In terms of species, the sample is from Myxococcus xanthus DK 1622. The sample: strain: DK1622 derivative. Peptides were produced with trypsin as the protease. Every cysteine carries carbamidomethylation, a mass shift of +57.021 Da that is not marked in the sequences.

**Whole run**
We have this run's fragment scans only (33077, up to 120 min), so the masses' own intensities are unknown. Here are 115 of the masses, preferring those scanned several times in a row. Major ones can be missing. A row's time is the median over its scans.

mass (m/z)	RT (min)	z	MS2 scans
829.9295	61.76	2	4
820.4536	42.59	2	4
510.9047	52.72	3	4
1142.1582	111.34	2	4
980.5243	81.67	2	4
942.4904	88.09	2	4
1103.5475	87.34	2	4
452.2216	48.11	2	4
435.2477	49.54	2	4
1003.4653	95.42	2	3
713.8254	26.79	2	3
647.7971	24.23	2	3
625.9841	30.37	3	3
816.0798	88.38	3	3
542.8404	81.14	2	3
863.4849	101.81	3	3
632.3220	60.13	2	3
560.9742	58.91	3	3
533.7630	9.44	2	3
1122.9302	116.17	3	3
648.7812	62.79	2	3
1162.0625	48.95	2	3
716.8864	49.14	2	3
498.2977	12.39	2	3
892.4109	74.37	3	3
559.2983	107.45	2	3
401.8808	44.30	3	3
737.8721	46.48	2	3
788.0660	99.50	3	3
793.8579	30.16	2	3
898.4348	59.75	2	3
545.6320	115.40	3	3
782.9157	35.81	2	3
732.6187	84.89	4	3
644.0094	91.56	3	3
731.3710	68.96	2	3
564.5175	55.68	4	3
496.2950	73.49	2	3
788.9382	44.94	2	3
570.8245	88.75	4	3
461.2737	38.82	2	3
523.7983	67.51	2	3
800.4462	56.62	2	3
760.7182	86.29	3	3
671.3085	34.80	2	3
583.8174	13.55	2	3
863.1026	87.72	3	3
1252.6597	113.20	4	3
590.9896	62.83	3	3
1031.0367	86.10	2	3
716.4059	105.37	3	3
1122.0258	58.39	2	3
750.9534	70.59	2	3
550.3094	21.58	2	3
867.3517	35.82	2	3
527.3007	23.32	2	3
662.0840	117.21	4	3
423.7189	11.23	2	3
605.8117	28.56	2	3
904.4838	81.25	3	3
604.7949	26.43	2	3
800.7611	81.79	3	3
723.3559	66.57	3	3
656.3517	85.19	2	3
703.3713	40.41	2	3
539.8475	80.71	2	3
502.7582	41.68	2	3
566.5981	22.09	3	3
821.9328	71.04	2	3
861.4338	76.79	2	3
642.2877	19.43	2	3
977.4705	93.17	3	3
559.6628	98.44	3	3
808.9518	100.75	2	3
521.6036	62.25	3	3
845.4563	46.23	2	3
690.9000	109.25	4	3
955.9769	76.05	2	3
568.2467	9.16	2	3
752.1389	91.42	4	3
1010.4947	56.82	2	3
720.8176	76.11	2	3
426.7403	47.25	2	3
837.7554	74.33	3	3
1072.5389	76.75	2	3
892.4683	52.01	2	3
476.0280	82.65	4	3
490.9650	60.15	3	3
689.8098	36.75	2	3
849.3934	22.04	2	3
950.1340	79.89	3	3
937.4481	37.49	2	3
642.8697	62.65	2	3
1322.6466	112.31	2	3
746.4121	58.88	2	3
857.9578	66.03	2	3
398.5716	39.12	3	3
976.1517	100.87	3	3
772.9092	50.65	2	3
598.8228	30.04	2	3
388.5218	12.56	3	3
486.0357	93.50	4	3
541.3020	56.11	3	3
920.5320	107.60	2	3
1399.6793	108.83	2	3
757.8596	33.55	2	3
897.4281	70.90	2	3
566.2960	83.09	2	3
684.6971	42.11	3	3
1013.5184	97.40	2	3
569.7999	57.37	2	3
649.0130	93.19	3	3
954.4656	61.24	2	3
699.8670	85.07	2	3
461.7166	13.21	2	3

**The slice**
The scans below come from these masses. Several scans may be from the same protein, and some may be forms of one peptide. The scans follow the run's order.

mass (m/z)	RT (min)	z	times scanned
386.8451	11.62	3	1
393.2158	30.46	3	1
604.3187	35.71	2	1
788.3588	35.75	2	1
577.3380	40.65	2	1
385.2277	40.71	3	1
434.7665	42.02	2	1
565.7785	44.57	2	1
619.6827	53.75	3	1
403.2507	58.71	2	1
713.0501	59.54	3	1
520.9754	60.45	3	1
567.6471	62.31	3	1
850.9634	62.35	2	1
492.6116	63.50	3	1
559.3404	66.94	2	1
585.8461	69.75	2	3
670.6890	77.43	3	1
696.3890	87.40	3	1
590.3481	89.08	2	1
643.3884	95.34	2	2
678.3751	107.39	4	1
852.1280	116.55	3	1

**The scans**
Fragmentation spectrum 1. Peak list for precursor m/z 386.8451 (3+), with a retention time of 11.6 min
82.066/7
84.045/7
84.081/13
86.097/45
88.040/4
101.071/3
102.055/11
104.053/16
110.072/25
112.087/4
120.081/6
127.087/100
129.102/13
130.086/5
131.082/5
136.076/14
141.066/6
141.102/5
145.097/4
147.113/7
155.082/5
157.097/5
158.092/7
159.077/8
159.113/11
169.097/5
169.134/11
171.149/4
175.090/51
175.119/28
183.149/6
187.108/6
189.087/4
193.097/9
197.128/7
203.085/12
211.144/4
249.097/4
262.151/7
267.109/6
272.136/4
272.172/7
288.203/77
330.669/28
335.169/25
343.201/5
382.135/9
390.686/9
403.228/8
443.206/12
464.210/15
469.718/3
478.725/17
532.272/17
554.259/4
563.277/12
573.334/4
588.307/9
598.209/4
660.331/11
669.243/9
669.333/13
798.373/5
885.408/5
Rank 1: AMASEHEDLR
Match probability: 99%
Protein: WD domain G-beta repeat/PBS lyase HEAT-like repeat protein (MXAN_0142, Q1DFZ8)
Peak annotations: 288.203 y2; 175.090 a2; 86.097 imm L/I; 175.119 y1; 110.072 imm H; 335.169 y5^2+; 532.272 y4; 478.725 y8^2+; 104.053 imm M; 669.333 y5; 203.085 b2; 443.206 y7^2+; 102.055 imm E; 390.686 y6-H2O^2+; 382.135 int HED; 403.228 y3; 159.077 int AS; 84.045 imm E-H2O; 158.092 y1-NH3; 267.109 int EH; 141.066 int AS-H2O; 131.082 int AS-CO; 885.408 y7; 798.373 y6; 88.040 imm D; 249.097 int EH-H2O; 112.087 imm R-NH3; 469.718 y8-H2O^2+

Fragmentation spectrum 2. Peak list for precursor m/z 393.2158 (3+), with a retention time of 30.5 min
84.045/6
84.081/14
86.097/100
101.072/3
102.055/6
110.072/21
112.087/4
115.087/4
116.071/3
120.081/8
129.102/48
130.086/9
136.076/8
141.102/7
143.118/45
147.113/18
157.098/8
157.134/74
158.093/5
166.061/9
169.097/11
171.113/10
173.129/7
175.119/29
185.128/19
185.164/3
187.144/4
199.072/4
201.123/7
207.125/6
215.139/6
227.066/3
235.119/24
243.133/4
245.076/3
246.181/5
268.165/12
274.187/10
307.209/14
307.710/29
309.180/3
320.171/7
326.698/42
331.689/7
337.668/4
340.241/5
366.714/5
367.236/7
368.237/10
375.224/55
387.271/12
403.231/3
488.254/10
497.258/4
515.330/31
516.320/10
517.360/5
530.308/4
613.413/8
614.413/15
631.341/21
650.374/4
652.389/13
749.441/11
Rank 1: ALEDPHQLVR
Match probability: 99%
Protein: WD domain G-beta repeat/PBS lyase HEAT-like repeat protein (MXAN_0142, Q1DFZ8)
Peak annotations: 86.097 imm L/I; 157.134 a2; 375.224 y6^2+; 326.698 y5^2+; 515.330 y4; 175.119 y1; 235.119 int PH; 110.072 imm H; 185.128 b2; 652.389 y5; 387.271 y3; 749.441 y6; 274.187 y2; 488.254 y8-H2O^2+; 215.139 int LE-CO; 84.045 imm E-H2O; 207.125 int PH-CO; 102.055 imm E; 158.093 y1-NH3; 366.714 y6-NH3^2+; 243.133 int LE; 112.087 imm R-NH3; 497.258 y8^2+; 227.066 int ED-H2O; 245.076 int ED; 101.072 imm Q

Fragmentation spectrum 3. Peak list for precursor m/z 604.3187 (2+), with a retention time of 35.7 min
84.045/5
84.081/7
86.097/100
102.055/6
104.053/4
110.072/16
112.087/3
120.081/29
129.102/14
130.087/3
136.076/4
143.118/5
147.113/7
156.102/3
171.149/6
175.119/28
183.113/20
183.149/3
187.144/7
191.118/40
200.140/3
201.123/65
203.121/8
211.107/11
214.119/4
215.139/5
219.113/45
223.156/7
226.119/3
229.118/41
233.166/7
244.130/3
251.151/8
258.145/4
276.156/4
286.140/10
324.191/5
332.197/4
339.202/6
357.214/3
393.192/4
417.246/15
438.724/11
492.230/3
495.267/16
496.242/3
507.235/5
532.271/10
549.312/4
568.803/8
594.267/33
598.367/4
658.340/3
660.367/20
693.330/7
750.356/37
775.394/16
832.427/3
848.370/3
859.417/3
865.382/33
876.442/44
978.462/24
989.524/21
Rank 1: AFITDKDLER
Match probability: 99%
Protein: WD domain G-beta repeat/PBS lyase HEAT-like repeat protein (MXAN_0142, Q1DFZ8)
Peak annotations: 86.097 imm L/I; 219.113 b2; 876.442 y7; 191.118 a2; 120.081 imm F; 175.119 y1; 989.524 y8; 660.367 y5; 495.267 y8^2+; 775.394 y6; 417.246 y3; 438.724 y7^2+; 532.271 y4; 568.803 y9^2+; 84.081 imm K-NH3; 187.144 int IT-CO; 102.055 imm E; 215.139 int IT; 84.045 imm E-H2O; 332.197 b3; 244.130 int DK; 357.214 int KDL; 112.087 imm R-NH3; 859.417 y7-NH3
Probable co-eluting peptide: EVLDGVSNSMR [z=2] - 229.118 b2; 393.192 y3; 507.235 y4; 594.267 y5; 693.330 y6; 750.356 y7; 865.382 y8; 978.462 y9

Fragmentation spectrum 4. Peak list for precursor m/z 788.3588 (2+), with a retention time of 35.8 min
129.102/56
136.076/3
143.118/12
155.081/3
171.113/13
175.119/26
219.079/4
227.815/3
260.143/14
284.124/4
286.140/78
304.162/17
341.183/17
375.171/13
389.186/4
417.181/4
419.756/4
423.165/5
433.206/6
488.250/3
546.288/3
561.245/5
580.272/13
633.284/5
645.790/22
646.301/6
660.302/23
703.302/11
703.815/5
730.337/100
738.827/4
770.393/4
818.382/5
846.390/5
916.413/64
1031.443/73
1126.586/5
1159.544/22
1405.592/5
Rank 1: VADMKDWPAEEER
Match probability: 99%
Protein: WD domain G-beta repeat/PBS lyase HEAT-like repeat protein (MXAN_0142, Q1DFZ8)
Peak annotations: 730.337 y6; 286.140 b3; 1031.443 y8; 916.413 y7; 175.119 y1; 660.302 b6; 1159.544 y9; 645.790 y10^2+; 304.162 y2; 260.143 int MK; 580.272 y9^2+; 171.113 b2; 375.171 int DMK; 143.118 a2; 703.302 y11^2+; 433.206 y3; 1405.592 y11; 633.284 y5; 818.382 a7; 846.390 b7; 738.827 y12^2+; 389.186 a4; 417.181 b4

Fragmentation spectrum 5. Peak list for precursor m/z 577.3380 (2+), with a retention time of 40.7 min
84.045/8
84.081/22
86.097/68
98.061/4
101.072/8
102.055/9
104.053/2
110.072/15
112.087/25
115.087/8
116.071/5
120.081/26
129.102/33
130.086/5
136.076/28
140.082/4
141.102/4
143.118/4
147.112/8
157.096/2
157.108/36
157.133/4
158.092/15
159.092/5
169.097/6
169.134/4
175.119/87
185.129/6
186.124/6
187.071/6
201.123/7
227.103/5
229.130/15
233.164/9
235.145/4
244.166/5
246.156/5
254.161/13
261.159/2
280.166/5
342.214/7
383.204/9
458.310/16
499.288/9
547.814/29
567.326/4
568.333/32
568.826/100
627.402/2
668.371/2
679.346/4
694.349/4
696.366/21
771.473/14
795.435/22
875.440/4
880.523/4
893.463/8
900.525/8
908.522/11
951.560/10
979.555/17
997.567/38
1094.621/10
Rank 1: RPEALEVLAR
Match probability: 99%
Protein: WD domain G-beta repeat/PBS lyase HEAT-like repeat protein (MXAN_0142, Q1DFZ8)
Peak annotations: 568.826 prec-NH3^2+; 175.119 y1; 86.097 imm L/I; 997.567 y9; 157.108 y1-H2O; 568.333 prec-H2O^2+; 112.087 imm R-NH3; 795.435 b7; 696.366 b6; 979.555 b9; 458.310 y4; 229.130 y2-NH3; 158.092 y1-NH3; 771.473 y7; 254.161 b2; 908.522 b8; 951.560 a9; 383.204 b3; 102.055 imm E; 499.288 y9^2+; 900.525 y8; 84.045 imm E-H2O; 342.214 y3-NH3; 185.129 int AL; 246.156 y2; 227.103 int PE; 157.133 int AL-CO; 679.346 b6-NH3; 880.523 a8; 567.326 b5; 668.371 a6

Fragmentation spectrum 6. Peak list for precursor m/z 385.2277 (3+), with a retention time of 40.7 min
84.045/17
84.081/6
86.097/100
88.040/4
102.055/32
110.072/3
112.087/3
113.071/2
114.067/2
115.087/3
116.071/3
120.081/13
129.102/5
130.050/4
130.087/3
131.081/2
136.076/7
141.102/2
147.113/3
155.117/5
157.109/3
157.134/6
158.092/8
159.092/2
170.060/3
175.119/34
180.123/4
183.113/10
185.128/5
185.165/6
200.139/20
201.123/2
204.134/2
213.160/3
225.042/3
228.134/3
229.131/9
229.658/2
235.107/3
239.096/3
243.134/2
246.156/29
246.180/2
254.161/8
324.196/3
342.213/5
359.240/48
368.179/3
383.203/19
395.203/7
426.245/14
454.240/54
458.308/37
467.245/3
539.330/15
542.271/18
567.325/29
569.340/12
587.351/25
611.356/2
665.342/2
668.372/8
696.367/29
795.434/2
The same neutral mass as scan 5, in a different charge state and at about the same time. The peaks in common include scan 5's b2, b3, b5, b6, b7, y1, y2 and y4.
Rank 1: RPEALEVLAR
Match probability: 99%
Protein: WD domain G-beta repeat/PBS lyase HEAT-like repeat protein (MXAN_0142, Q1DFZ8)
Peak annotations: 86.097 imm L/I; 454.240 b4; 359.240 y3; 458.308 y4; 175.119 y1; 102.055 imm E; 696.367 b6; 246.156 y2; 567.325 b5; 587.351 y5; 383.203 b3; 84.045 imm E-H2O; 539.330 a5; 426.245 a4; 569.340 y5-H2O; 229.131 y2-NH3; 254.161 b2; 158.092 y1-NH3; 668.372 a6; 157.134 int AL-CO; 185.165 int VL-CO; 342.213 y3-NH3; 185.128 int AL; 180.123 y3^2+; 213.160 int VL; 112.087 imm R-NH3; 157.109 y1-H2O; 795.434 b7; 243.134 int LE; 229.658 y4^2+

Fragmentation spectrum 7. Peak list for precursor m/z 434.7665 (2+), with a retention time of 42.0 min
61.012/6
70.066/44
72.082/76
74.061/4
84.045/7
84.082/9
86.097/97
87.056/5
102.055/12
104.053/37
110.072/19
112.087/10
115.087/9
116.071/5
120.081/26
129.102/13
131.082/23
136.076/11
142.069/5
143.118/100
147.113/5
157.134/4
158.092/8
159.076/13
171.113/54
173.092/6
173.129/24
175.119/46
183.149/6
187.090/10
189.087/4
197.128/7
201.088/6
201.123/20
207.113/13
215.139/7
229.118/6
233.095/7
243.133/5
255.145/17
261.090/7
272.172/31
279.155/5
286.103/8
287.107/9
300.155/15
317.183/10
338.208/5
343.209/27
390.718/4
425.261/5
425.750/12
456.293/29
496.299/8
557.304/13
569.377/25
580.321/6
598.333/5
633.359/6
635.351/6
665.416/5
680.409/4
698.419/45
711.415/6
Rank 1: AVELLAPR
Match probability: 99%
Protein: WD domain G-beta repeat/PBS lyase HEAT-like repeat protein (MXAN_0142, Q1DFZ8)
Peak annotations: 143.118 a2; 86.097 imm L/I; 72.082 imm V; 171.113 b2; 175.119 y1; 698.419 y6; 70.066 imm P; 272.172 y2; 456.293 y4; 343.209 y3; 569.377 y5; 201.123 int VE-CO; 255.145 y2-NH3; 300.155 b3; 102.055 imm E; 112.087 imm R-NH3; 158.092 y1-NH3; 215.139 int EL-CO; 84.045 imm E-H2O; 229.118 int VE; 243.133 int EL; 680.409 y6-H2O

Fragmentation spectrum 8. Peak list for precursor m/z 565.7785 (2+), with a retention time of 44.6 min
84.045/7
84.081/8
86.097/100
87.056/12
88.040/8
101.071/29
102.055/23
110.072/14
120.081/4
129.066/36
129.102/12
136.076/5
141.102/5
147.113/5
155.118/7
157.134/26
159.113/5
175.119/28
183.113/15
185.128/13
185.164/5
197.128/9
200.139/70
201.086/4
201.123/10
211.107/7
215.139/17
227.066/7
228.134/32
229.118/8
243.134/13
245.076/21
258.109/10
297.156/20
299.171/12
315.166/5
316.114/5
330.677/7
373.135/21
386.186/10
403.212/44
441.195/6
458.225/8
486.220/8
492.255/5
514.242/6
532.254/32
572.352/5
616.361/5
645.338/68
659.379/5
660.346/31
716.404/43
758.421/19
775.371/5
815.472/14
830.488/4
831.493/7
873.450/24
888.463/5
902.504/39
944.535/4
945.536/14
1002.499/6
Rank 1: GAEDIIEPMR
Match probability: 99%
Protein: WD domain G-beta repeat/PBS lyase HEAT-like repeat protein (MXAN_0142, Q1DFZ8)
Peak annotations: 86.097 imm L/I; 645.338 y5; 403.212 y3; 129.066 b2; 532.254 y4; 101.071 a2; 175.119 y1; 873.450 y7; 102.055 imm E; 245.076 int ED; 373.135 b4; 758.421 y6; 215.139 int IE-CO; 243.134 int IE; 386.186 y3-NH3; 258.109 b3; 201.123 int DI-CO; 458.225 a5; 229.118 int DI; 486.220 b5; 88.040 imm D; 84.045 imm E-H2O; 227.066 int ED-H2O; 514.242 y4-H2O; 1002.499 y8; 316.114 int AED; 201.086 int AE
Probable co-eluting peptide: NLSVGSGLQVR [z=2] - 228.134 b2; 315.166 b3; 572.352 y5; 659.379 y6; 716.404 y7; 815.472 y8; 902.504 y9

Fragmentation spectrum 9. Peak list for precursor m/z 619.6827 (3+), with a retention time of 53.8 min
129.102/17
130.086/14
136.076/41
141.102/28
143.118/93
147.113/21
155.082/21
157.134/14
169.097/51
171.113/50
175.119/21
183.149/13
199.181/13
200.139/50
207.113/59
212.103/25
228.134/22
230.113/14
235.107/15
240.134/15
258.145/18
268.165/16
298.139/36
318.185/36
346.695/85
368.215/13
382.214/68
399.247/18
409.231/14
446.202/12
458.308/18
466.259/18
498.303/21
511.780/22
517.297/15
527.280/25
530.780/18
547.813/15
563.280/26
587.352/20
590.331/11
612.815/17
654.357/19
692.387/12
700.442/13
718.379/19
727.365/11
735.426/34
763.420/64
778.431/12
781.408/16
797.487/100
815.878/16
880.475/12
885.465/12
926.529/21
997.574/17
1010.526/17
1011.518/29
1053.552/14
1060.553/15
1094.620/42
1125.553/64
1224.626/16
Rank 1: RVIEHGAPAEPLEAVLR
Match probability: 99%
Protein: WD domain G-beta repeat/PBS lyase HEAT-like repeat protein (MXAN_0142, Q1DFZ8)
Peak annotations: 797.487 y7; 346.695 b6^2+; 382.214 b7^2+; 763.420 b7; 1094.620 y10; 298.139 int PAE; 318.185 b5^2+; 735.426 a7; 498.303 b4; 175.119 y1; 926.529 y8; 587.352 y5; 399.247 y7^2+; 458.308 y4; 530.780 b10^2+; 466.259 b9^2+; 997.574 y9; 1060.553 b10; 547.813 y10^2+; 240.134 int APA; 700.442 y6; 692.387 b6
Probable co-eluting peptide: AVSFGTAVDGALDHGEALK [z=3] - 147.113 y1; 171.113 b2; 258.145 b3; 517.297 y5; 563.280 b6; 654.357 y6; 1010.526 y10; 1125.553 y11; 1224.626 y12

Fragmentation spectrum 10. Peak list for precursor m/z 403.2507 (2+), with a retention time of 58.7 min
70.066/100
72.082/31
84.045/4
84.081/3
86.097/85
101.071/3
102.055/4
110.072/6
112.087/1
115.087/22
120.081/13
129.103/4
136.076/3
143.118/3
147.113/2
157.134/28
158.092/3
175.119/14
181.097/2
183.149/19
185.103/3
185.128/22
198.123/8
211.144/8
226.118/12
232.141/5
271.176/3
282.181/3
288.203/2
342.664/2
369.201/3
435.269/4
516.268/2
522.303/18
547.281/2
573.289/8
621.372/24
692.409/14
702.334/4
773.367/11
Rank 1: LAVSFLR
Match probability: 99%
Protein: WD domain G-beta repeat/PBS lyase HEAT-like repeat protein (MXAN_0142, Q1DFZ8)
Peak annotations: 86.097 imm L/I; 72.082 imm V; 157.134 a2; 621.372 y5; 185.128 b2; 522.303 y4; 175.119 y1; 692.409 y6; 120.081 imm F; 435.269 y3; 271.176 y2-NH3; 158.092 y1-NH3; 288.203 y2; 112.087 imm R-NH3

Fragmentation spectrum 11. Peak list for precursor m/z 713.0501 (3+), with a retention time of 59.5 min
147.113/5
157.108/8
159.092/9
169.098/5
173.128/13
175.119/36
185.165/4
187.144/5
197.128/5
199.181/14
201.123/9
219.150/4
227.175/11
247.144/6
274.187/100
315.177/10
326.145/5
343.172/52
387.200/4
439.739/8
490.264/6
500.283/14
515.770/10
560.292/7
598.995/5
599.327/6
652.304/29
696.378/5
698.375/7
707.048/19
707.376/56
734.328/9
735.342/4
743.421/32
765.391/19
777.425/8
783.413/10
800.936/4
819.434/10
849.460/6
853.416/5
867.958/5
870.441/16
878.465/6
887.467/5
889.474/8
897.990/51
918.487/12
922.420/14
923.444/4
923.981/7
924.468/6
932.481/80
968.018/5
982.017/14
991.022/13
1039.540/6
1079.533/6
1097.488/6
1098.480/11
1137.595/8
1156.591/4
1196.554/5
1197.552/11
Rank 1: RGEPPDLLTSALSSGRPEVR
Match probability: 99%
Protein: WD domain G-beta repeat/PBS lyase HEAT-like repeat protein (MXAN_0142, Q1DFZ8)
Peak annotations: 274.187 y2; 932.481 b18^2+; 707.376 prec-NH3^3+; 343.172 b3; 897.990 y17^2+; 175.119 y1; 743.421 y14^2+; 652.304 b6; 765.391 b7; 707.048 prec-H2O^3+; 870.441 y8-NH3; 982.017 b19^2+; 199.181 int LL-CO; 500.283 y4; 991.022 y19^2+; 173.128 int LS-CO; 227.175 int LL; 819.434 b16^2+; 783.413 y7-NH3; 315.177 a3; 201.123 int LS; 439.739 b8^2+; 157.108 y1-H2O; 1137.595 b11; 889.474 y17-NH3^2+; 560.292 b11-H2O^2+; 878.465 b8; 490.264 b9^2+; 849.460 y16^2+; 599.327 y17^3+ isotope; 867.958 b17^2+; 696.378 y6-NH3; 326.145 b3-NH3; 598.995 y17^3+; 887.467 y8; 800.936 y15^2+

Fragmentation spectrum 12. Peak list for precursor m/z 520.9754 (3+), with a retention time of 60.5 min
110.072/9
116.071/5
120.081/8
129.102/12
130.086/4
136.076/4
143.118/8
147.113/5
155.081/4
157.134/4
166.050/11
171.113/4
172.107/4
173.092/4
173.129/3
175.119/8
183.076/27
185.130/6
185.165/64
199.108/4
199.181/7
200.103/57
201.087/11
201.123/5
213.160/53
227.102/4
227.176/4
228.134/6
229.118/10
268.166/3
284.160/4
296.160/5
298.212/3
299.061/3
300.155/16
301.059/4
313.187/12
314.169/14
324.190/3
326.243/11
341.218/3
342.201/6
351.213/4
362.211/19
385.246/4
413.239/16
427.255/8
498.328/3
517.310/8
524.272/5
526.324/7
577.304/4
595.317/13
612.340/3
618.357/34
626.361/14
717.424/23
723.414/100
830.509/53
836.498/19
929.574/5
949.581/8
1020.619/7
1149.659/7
Rank 1: AQLVEALLPPRPEK
Match probability: 99%
Protein: WD domain G-beta repeat/PBS lyase HEAT-like repeat protein (MXAN_0142, Q1DFZ8)
Peak annotations: 723.414 y6; 200.103 b2; 183.076 b2-NH3; 362.211 y6^2+; 836.498 y7; 300.155 int VEA; 413.239 int LVEA; 314.169 int EAL; 626.361 y5; 313.187 b3; 129.102 y1-H2O; 949.581 y8; 427.255 int EALL; 1020.619 y9; 1149.659 y10; 342.201 int LVE; 147.113 y1; 296.160 b3-NH3; 524.272 b5-NH3; 351.213 int PPR; 130.086 y1-NH3; 172.107 a2; 324.190 int LVE-H2O; 298.212 int ALL; 341.218 int QLV; 612.340 b6
Probable co-eluting peptide: IVLVTSLAAR [z=2] - 175.119 y1; 213.160 b2; 326.243 b3; 517.310 y5; 618.357 y6; 717.424 y7; 830.509 y8; 929.574 y9

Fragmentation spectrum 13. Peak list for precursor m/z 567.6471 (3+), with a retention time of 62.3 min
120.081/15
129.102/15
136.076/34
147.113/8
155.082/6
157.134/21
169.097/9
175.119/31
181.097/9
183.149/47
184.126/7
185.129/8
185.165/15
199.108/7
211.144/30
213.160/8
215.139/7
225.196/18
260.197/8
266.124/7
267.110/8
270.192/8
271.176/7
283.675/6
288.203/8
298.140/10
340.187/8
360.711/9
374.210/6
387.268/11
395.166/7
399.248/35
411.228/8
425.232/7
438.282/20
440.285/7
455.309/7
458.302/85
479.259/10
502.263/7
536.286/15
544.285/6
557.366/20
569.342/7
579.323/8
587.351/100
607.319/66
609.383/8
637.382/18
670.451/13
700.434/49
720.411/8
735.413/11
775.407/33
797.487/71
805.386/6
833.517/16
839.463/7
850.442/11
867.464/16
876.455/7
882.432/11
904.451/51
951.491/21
Compared with scan 9, the neutral mass is about 156.11 Da lighter. The peaks in common include scan 9's y1, y5, y6, y7 and y7^2+. Moved by the same mass: scan 9's b6 to 536.286 (b5 here), b7 to 607.319 (b6 here), b10 to 904.451 (b9 here).
Rank 1: VIEHGAPAEPLEAVLR
Match probability: 99%
Protein: WD domain G-beta repeat/PBS lyase HEAT-like repeat protein (MXAN_0142, Q1DFZ8)
Peak annotations: 587.351 y5; 797.487 y7; 607.319 b6; 904.451 b9; 700.434 y6; 183.149 int PL-CO; 399.248 y7^2+; 775.407 b8; 175.119 y1; 211.144 int PL; 536.286 b5; 185.165 a2; 387.268 y3; 479.259 b4; 298.140 int PAE; 169.097 int AP; 213.160 b2; 579.323 a6; 267.110 int EH; 288.203 y2; 340.187 int EPL; 876.455 a9; 271.176 y2-NH3; 395.166 int EHGA; 266.124 int HGA; 569.342 y5-H2O
Probable co-eluting peptide: RLPAQATEYIVPTLK [z=3] - 147.113 y1; 260.197 y2; 270.192 b2; 438.282 b4; 557.366 y5; 637.382 b6; 670.451 y6; 833.517 y7; 867.464 b8

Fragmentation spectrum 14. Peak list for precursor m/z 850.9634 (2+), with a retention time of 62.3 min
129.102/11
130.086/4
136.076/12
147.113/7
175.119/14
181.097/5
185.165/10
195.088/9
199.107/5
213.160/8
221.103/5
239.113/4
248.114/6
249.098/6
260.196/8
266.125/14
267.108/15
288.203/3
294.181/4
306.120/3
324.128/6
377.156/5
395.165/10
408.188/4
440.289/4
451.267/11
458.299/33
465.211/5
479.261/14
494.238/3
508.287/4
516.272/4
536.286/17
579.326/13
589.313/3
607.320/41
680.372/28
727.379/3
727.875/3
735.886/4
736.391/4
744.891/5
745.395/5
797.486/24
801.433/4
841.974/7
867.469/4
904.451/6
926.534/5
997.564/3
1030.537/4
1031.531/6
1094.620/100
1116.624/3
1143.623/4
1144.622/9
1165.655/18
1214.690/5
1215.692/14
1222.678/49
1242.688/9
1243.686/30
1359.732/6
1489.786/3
Same neutral mass as scan 13, in a different charge state and at about the same time. Shared peaks include that scan's b2, b4, b5, b6, b9, y1, y2 and y7.
Rank 1: VIEHGAPAEPLEAVLR
Match probability: 90%
Protein: WD domain G-beta repeat/PBS lyase HEAT-like repeat protein (MXAN_0142, Q1DFZ8)
Peak annotations: 1094.620 y10; 1222.678 y12; 607.320 b6; 680.372 y13^2+; 797.486 y7; 1165.655 y11; 536.286 b5; 267.108 int EH; 479.261 b4; 175.119 y1; 266.125 int HGA; 579.326 a6; 451.267 a4; 395.165 int EHGA; 185.165 a2; 195.088 int HG; 213.160 b2; 1359.732 y13; 324.128 int EHG; 904.451 b9; 249.098 int EH-H2O; 926.534 y8; 745.395 y14^2+ isotope; 744.891 y14^2+; 736.391 y14-H2O^2+ isotope; 735.886 y14-H2O^2+; 801.433 y15^2+; 239.113 int EH-CO; 508.287 a5; 997.564 y9; 589.313 b6-H2O; 306.120 int EHG-H2O; 288.203 y2

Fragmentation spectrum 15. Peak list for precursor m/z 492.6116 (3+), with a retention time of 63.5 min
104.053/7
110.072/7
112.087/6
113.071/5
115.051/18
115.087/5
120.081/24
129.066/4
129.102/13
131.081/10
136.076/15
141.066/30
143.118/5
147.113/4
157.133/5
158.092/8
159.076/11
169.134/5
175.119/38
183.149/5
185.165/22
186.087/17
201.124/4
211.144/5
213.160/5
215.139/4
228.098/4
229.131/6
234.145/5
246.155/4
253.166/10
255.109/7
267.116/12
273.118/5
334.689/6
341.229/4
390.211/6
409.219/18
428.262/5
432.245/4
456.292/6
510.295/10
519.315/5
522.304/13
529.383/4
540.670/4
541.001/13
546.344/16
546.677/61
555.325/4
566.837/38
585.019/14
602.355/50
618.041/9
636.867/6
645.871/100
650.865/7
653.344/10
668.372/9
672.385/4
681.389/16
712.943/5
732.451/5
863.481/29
Rank 1: GGASALRPLMLYAR
Match probability: 99%
Protein: WD domain G-beta repeat/PBS lyase HEAT-like repeat protein (MXAN_0142, Q1DFZ8)
Peak annotations: 645.871 y11^2+; 602.355 y10^2+; 566.837 y9^2+; 175.119 y1; 141.066 int AS-H2O; 863.481 y7; 409.219 y3; 115.051 b2; 186.087 b3; 681.389 y12^2+; 136.076 imm Y; 522.304 y4; 159.076 int AS; 131.081 int AS-CO; 510.295 y8^2+; 653.344 y5; 158.092 a3; 104.053 imm M; 255.109 b4-H2O; 112.087 imm R-NH3; 229.131 y2-NH3; 636.867 y11-H2O^2+; 428.262 int SALR; 183.149 int PL-CO; 211.144 int PL; 273.118 b4; 246.155 y2; 129.066 int GA; 672.385 y12-H2O^2+; 341.229 int ALR; 432.245 y7^2+

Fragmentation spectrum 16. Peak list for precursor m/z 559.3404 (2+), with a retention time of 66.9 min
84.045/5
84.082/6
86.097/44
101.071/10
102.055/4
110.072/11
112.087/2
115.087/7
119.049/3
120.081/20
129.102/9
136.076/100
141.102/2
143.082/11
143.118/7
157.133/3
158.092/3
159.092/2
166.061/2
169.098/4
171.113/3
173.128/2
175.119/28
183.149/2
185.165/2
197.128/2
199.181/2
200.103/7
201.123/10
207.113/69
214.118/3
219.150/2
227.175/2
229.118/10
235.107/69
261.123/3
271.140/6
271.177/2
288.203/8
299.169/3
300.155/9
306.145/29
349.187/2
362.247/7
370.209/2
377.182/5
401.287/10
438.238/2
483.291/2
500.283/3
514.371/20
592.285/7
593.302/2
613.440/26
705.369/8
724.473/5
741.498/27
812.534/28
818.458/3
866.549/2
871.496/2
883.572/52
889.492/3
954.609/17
Rank 1: YAAAQVLLLR
Match probability: 99%
Protein: WD domain G-beta repeat/PBS lyase HEAT-like repeat protein (MXAN_0142, Q1DFZ8)
Peak annotations: 136.076 imm Y; 235.107 b2; 207.113 a2; 883.572 y8; 86.097 imm L/I; 306.145 b3; 175.119 y1; 812.534 y7; 741.498 y6; 613.440 y5; 514.371 y4; 954.609 y9; 143.082 int AA; 101.071 imm Q; 401.287 y3; 288.203 y2; 115.087 int AA-CO; 200.103 int AQ; 271.140 int AAQ; 724.473 y6-NH3; 84.045 imm Q-NH3; 377.182 b4; 214.118 int AAA; 158.092 y1-NH3; 299.169 int AQV; 227.175 int LL; 199.181 int LL-CO; 112.087 imm R-NH3; 271.177 y2-NH3; 349.187 a4; 370.209 int AAQV; 866.549 y8-NH3

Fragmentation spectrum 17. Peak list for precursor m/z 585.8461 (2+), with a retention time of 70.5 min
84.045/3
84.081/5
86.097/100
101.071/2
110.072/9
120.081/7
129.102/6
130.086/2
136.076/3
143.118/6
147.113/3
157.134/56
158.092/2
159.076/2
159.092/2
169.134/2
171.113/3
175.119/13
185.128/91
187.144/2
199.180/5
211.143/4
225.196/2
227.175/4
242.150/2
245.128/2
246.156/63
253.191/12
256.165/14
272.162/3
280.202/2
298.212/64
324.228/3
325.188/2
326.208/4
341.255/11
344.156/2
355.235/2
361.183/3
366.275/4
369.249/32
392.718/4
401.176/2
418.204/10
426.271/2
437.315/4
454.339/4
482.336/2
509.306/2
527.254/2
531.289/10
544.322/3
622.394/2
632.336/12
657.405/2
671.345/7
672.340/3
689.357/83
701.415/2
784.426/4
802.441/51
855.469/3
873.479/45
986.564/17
Rank 1: ALLALGTLGDAR
Match probability: 99%
Protein: WD domain G-beta repeat/PBS lyase HEAT-like repeat protein (MXAN_0142, Q1DFZ8)
Peak annotations: 86.097 imm L/I; 185.128 b2; 689.357 y7; 298.212 b3; 246.156 y2; 157.134 a2; 802.441 y8; 873.479 y9; 369.249 b4; 986.564 y10; 175.119 y1; 632.336 y6; 341.255 a4; 531.289 y5; 418.204 y4; 671.345 y7-H2O; 143.118 int LG-CO; 199.180 int LL-CO; 227.175 int LL; 784.426 y8-H2O; 454.339 a5; 392.718 y8-H2O^2+; 855.469 y9-H2O; 171.113 int LG; 361.183 y3; 272.162 int LGT; 158.092 y1-NH3; 344.156 y3-NH3; 242.150 int ALG; 355.235 int LALG; 482.336 b5; 401.176 y4-NH3; 159.076 int GT; 280.202 b3-H2O; 622.394 b7-H2O

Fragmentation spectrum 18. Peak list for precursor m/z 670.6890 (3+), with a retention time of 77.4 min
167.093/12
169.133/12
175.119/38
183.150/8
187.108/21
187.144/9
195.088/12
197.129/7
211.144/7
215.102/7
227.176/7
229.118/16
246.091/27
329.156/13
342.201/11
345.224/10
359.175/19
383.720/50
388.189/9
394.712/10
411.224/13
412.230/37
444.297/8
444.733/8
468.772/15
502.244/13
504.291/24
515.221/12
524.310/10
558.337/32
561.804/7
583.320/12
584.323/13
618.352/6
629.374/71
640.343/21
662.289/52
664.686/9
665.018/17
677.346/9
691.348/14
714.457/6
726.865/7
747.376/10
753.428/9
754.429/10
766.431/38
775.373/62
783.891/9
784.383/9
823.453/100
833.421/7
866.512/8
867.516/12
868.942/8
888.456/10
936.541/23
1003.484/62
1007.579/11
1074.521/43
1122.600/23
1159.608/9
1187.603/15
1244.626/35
Rank 1: RGDEGFLLDALGHANVAVR
Match probability: 99%
Protein: WD domain G-beta repeat/PBS lyase HEAT-like repeat protein (MXAN_0142, Q1DFZ8)
Peak annotations: 823.453 y8; 629.374 y6; 1003.484 b9; 775.373 b7; 662.289 b6; 383.720 y7^2+; 1074.521 b10; 175.119 y1; 766.431 y7; 412.230 y8^2+; 1244.626 b12; 558.337 y5; 504.291 y10^2+; 936.541 y9; 1122.600 y11; 665.018 prec-NH3^3+; 229.118 int LD; 468.772 y9^2+; 1187.603 b11; 691.348 b13^2+; 502.244 b9^2+; 329.156 b3; 167.093 int GH-CO; 515.221 b5; 195.088 int GH; 1007.579 y10; 342.201 int LLD; 345.224 y3; 888.456 b8; 747.376 a7; 388.189 b7^2+; 664.686 prec-H2O^3+; 783.891 b15^2+; 1159.608 a11; 444.733 b8^2+; 868.942 b17^2+; 444.297 y4; 227.176 int LL; 833.421 b16^2+; 561.804 y11^2+; 726.865 b14^2+; 618.352 y12^2+
Probable co-eluting peptide: MNLILLGPPNAGK [z=2] - 246.091 b2; 359.175 b3; 583.320 y6; 640.343 y7; 753.428 y8; 866.512 y9

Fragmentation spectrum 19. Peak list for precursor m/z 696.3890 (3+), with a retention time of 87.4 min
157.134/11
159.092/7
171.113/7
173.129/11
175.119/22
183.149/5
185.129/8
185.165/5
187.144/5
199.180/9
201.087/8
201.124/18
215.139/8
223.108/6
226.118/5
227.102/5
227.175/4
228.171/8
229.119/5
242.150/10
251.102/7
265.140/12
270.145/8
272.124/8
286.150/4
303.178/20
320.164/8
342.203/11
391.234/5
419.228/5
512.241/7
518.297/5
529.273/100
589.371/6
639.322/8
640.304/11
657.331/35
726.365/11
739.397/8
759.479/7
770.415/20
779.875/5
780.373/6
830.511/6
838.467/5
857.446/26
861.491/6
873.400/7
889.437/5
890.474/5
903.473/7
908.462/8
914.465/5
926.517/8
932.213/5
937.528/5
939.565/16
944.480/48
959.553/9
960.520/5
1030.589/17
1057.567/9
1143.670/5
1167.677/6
Rank 1: VKYVVGLAEALSSLQPEQR
Match probability: 99%
Protein: WD domain G-beta repeat/PBS lyase HEAT-like repeat protein (MXAN_0142, Q1DFZ8)
Peak annotations: 529.273 y4; 944.480 y8; 657.331 y5; 857.446 y7; 175.119 y1; 770.415 y6; 303.178 y2; 201.124 int LS; 1030.589 b10; 265.140 y4^2+; 157.134 int LA-CO; 640.304 y5-NH3; 173.129 int LS-CO; 242.150 int LQ; 959.553 b9; 1057.567 y9; 185.129 int LA; 639.322 y5-H2O; 272.124 int AEA; 201.087 int AE; 228.171 b2; 320.164 y5-H2O^2+; 759.479 b7; 171.113 int GL; 512.241 y4-NH3; 830.511 b8; 589.371 b5; 391.234 b3; 226.118 int QP; 419.228 int YVVG; 1143.670 b11; 227.102 int PE; 286.150 y2-NH3

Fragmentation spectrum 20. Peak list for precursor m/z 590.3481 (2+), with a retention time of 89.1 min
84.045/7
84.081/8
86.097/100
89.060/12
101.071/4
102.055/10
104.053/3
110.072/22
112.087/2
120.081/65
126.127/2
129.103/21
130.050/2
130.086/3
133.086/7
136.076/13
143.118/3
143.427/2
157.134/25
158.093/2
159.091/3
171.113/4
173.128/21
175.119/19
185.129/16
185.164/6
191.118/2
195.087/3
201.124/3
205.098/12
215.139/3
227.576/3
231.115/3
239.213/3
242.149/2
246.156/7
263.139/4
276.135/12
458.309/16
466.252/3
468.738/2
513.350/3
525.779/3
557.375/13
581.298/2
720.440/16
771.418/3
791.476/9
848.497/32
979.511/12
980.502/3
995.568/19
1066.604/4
Rank 1: LAFGAYVGLLR
Match probability: 99%
Protein: WD domain G-beta repeat/PBS lyase HEAT-like repeat protein (MXAN_0142, Q1DFZ8)
Peak annotations: 86.097 imm L/I; 120.081 imm F; 848.497 y8; 157.134 a2; 995.568 y9; 175.119 y1; 458.309 y4; 185.129 b2; 720.440 y6; 557.375 y5; 136.076 imm Y; 276.135 int AFG; 205.098 int FG; 791.476 y7; 263.139 int YV; 1066.604 y10; 171.113 int GL; 143.118 int GL-CO; 158.093 y1-NH3; 112.087 imm R-NH3

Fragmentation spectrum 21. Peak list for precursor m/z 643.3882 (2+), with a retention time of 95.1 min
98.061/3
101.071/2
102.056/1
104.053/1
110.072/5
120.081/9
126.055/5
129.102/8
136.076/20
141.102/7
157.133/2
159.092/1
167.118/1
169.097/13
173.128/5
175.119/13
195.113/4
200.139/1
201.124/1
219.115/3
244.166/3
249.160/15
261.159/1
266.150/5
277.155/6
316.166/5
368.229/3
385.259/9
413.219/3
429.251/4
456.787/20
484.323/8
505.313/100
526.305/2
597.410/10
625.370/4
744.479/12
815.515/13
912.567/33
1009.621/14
Rank 1: LYPPAFLVPLR
Match probability: 99%
Protein: WD domain G-beta repeat/PBS lyase HEAT-like repeat protein (MXAN_0142, Q1DFZ8)
Peak annotations: 505.313 y9^2+; 912.567 y8; 136.076 imm Y; 456.787 y8^2+; 249.160 a2; 1009.621 y9; 815.515 y7; 175.119 y1; 169.097 int PA; 744.479 y6; 597.410 y5; 120.081 imm F; 385.259 y3; 484.323 y4; 141.102 int PA-CO; 277.155 b2; 316.166 int PAF; 266.150 int PPA; 429.251 int PAFL; 195.113 int PP; 625.370 int PPAFLV; 413.219 int PPAF; 219.115 int AF; 368.229 y3-NH3; 526.305 int PPAFL; 167.118 int PP-CO; 261.159 int FL

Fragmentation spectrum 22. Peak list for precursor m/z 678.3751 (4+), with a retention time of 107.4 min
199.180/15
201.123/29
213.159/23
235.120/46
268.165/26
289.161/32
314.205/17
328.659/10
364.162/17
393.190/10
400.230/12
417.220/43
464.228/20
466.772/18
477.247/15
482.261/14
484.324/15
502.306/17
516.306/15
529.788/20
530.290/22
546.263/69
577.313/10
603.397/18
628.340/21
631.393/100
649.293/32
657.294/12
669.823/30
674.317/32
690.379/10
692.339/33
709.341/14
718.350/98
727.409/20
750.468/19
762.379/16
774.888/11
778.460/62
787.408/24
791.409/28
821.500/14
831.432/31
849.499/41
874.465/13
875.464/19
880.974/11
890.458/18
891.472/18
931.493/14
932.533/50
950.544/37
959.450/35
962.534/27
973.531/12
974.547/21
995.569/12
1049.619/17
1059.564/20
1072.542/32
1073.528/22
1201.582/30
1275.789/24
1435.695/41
Rank 1: RLLTFFATVLLPHELGDLQEQGGR
Match probability: 99%
Protein: WD domain G-beta repeat/PBS lyase HEAT-like repeat protein (MXAN_0142, Q1DFZ8)
Peak annotations: 631.393 b5; 718.350 y13^2+; 546.263 y5; 778.460 b6; 932.533 b8-H2O; 235.120 int PH; 417.220 y4; 849.499 b7; 1435.695 y13; 950.544 b8; 959.450 y9; 674.317 y6; 1072.542 y10; 649.293 int PHELGD; 289.161 y3; 831.432 y15^2+; 1201.582 y11; 669.823 y12^2+; 201.123 int TV; 962.534 b17^2+; 787.408 y7; 1275.789 b11; 750.468 a6; 466.772 b8-H2O^2+; 603.397 a5; 314.205 int TVL; 1049.619 b9; 364.162 int PHE; 477.247 int LPHE; 484.324 b4; 516.306 b9-H2O^2+; 821.500 a7; 931.493 y17^2+; 709.341 y13-H2O^2+; 657.294 y6-NH3; 774.888 y14^2+; 880.974 y16^2+; 328.659 y6-H2O^2+
Probable co-eluting peptide: VLLQDFTGVPAVVDLAAM(+15.99)R [z=3] - 213.159 b2; 393.190 y3; 464.228 y4; 577.313 y5; 692.339 y6; 791.409 y7; 874.465 b8; 973.531 b9

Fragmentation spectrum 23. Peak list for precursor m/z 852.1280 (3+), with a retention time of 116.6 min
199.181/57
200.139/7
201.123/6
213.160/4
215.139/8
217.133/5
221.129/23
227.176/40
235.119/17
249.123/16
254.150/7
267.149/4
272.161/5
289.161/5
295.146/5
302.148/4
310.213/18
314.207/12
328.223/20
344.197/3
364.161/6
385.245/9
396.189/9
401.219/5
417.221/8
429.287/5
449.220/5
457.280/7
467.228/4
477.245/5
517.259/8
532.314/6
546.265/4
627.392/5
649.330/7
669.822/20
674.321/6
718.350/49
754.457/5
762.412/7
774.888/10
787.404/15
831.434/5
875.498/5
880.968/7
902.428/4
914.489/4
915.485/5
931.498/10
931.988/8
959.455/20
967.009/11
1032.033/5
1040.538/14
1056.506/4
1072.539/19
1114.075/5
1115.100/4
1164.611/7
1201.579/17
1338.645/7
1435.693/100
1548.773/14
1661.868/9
Compared with scan 22, this peptide measures about 156.11 Da lighter. Shared peaks include that scan's y11, y12^2+, y13, y13^2+, y14^2+, y15^2+, y16^2+ and y17^2+. Moved by the same mass: scan 22's b4 to 328.223 (b3 here).
Rank 1: LLTFFATVLLPHELGDLQEQGGR
Match probability: 99%
Protein: WD domain G-beta repeat/PBS lyase HEAT-like repeat protein (MXAN_0142, Q1DFZ8)
Peak annotations: 1435.693 y13; 199.181 a2; 718.350 y13^2+; 227.176 b2; 221.129 int TF-CO; 328.223 b3; 669.822 y12^2+; 959.455 y9; 1072.539 y10; 310.213 b3-H2O; 1201.579 y11; 235.119 int PH; 249.123 int TF; 787.404 y7; 1548.773 y14; 1040.538 y19^2+; 314.207 int TVL; 967.009 y18^2+; 774.888 y14^2+; 931.498 y17^2+; 385.245 int ATVL; 1661.868 y15; 396.189 int TFF; 417.221 y4; 215.139 int LT; 457.280 b4-H2O; 880.968 y16^2+; 1338.645 y12; 254.150 int ATV-H2O; 1164.611 y21^2+; 201.123 int TV; 674.321 y6; 364.161 int PHE; 831.434 y15^2+; 272.161 int ATV; 289.161 y3; 1114.075 y20^2+; 875.498 b8-H2O; 1032.033 y19-NH3^2+; 477.245 int LPHE; 295.146 int FF; 467.228 int TFFA; 902.428 y8; 546.265 y5; 213.160 int VL; 267.149 int FF-CO

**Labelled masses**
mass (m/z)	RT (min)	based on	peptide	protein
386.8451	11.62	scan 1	AMASEHEDLR	WD domain G-beta repeat/PBS lyase HEAT-like repeat protein (Q1DFZ8)
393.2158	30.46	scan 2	ALEDPHQLVR	WD domain G-beta repeat/PBS lyase HEAT-like repeat protein (Q1DFZ8)
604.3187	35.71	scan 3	AFITDKDLER	WD domain G-beta repeat/PBS lyase HEAT-like repeat protein (Q1DFZ8)
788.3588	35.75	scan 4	VADMKDWPAEEER	WD domain G-beta repeat/PBS lyase HEAT-like repeat protein (Q1DFZ8)
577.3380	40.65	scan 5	RPEALEVLAR	WD domain G-beta repeat/PBS lyase HEAT-like repeat protein (Q1DFZ8)
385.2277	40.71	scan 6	RPEALEVLAR	WD domain G-beta repeat/PBS lyase HEAT-like repeat protein (Q1DFZ8)
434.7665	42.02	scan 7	AVELLAPR	WD domain G-beta repeat/PBS lyase HEAT-like repeat protein (Q1DFZ8)
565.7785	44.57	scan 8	GAEDIIEPMR	WD domain G-beta repeat/PBS lyase HEAT-like repeat protein (Q1DFZ8)
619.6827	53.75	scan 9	RVIEHGAPAEPLEAVLR	WD domain G-beta repeat/PBS lyase HEAT-like repeat protein (Q1DFZ8)
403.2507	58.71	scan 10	LAVSFLR	WD domain G-beta repeat/PBS lyase HEAT-like repeat protein (Q1DFZ8)
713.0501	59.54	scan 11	RGEPPDLLTSALSSGRPEVR	WD domain G-beta repeat/PBS lyase HEAT-like repeat protein (Q1DFZ8)
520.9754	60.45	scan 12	AQLVEALLPPRPEK	WD domain G-beta repeat/PBS lyase HEAT-like repeat protein (Q1DFZ8)
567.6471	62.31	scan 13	VIEHGAPAEPLEAVLR	WD domain G-beta repeat/PBS lyase HEAT-like repeat protein (Q1DFZ8)
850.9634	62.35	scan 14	VIEHGAPAEPLEAVLR	WD domain G-beta repeat/PBS lyase HEAT-like repeat protein (Q1DFZ8)
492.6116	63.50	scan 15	GGASALRPLMLYAR	WD domain G-beta repeat/PBS lyase HEAT-like repeat protein (Q1DFZ8)
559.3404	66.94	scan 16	YAAAQVLLLR	WD domain G-beta repeat/PBS lyase HEAT-like repeat protein (Q1DFZ8)
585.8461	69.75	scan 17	ALLALGTLGDAR	WD domain G-beta repeat/PBS lyase HEAT-like repeat protein (Q1DFZ8)
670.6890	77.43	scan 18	RGDEGFLLDALGHANVAVR	WD domain G-beta repeat/PBS lyase HEAT-like repeat protein (Q1DFZ8)
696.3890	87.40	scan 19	VKYVVGLAEALSSLQPEQR	WD domain G-beta repeat/PBS lyase HEAT-like repeat protein (Q1DFZ8)
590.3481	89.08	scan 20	LAFGAYVGLLR	WD domain G-beta repeat/PBS lyase HEAT-like repeat protein (Q1DFZ8)
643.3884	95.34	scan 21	LYPPAFLVPLR	WD domain G-beta repeat/PBS lyase HEAT-like repeat protein (Q1DFZ8)
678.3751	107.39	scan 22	RLLTFFATVLLPHELGDLQEQGGR	WD domain G-beta repeat/PBS lyase HEAT-like repeat protein (Q1DFZ8)
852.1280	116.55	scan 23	LLTFFATVLLPHELGDLQEQGGR	WD domain G-beta repeat/PBS lyase HEAT-like repeat protein (Q1DFZ8)

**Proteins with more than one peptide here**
- Scans 1, 2, 3, 4, 5, 6, 7, 8, 9, 10, 11, 12, 13, 14, 15, 16, 17, 18, 19, 20, 21, 22 and 23: 21 peptides of WD domain G-beta repeat/PBS lyase HEAT-like repeat protein (MXAN_0142, Q1DFZ8). These scans cover residues 914-952, 966-989, 997-1015, 1093-1112, 1130-1185, 1258-1268, 1309-1318, 1432-1441, 1516-1525, 1558-1564, 1616-1632, 1650-1663 and 1673-1684 of its 2179 residues.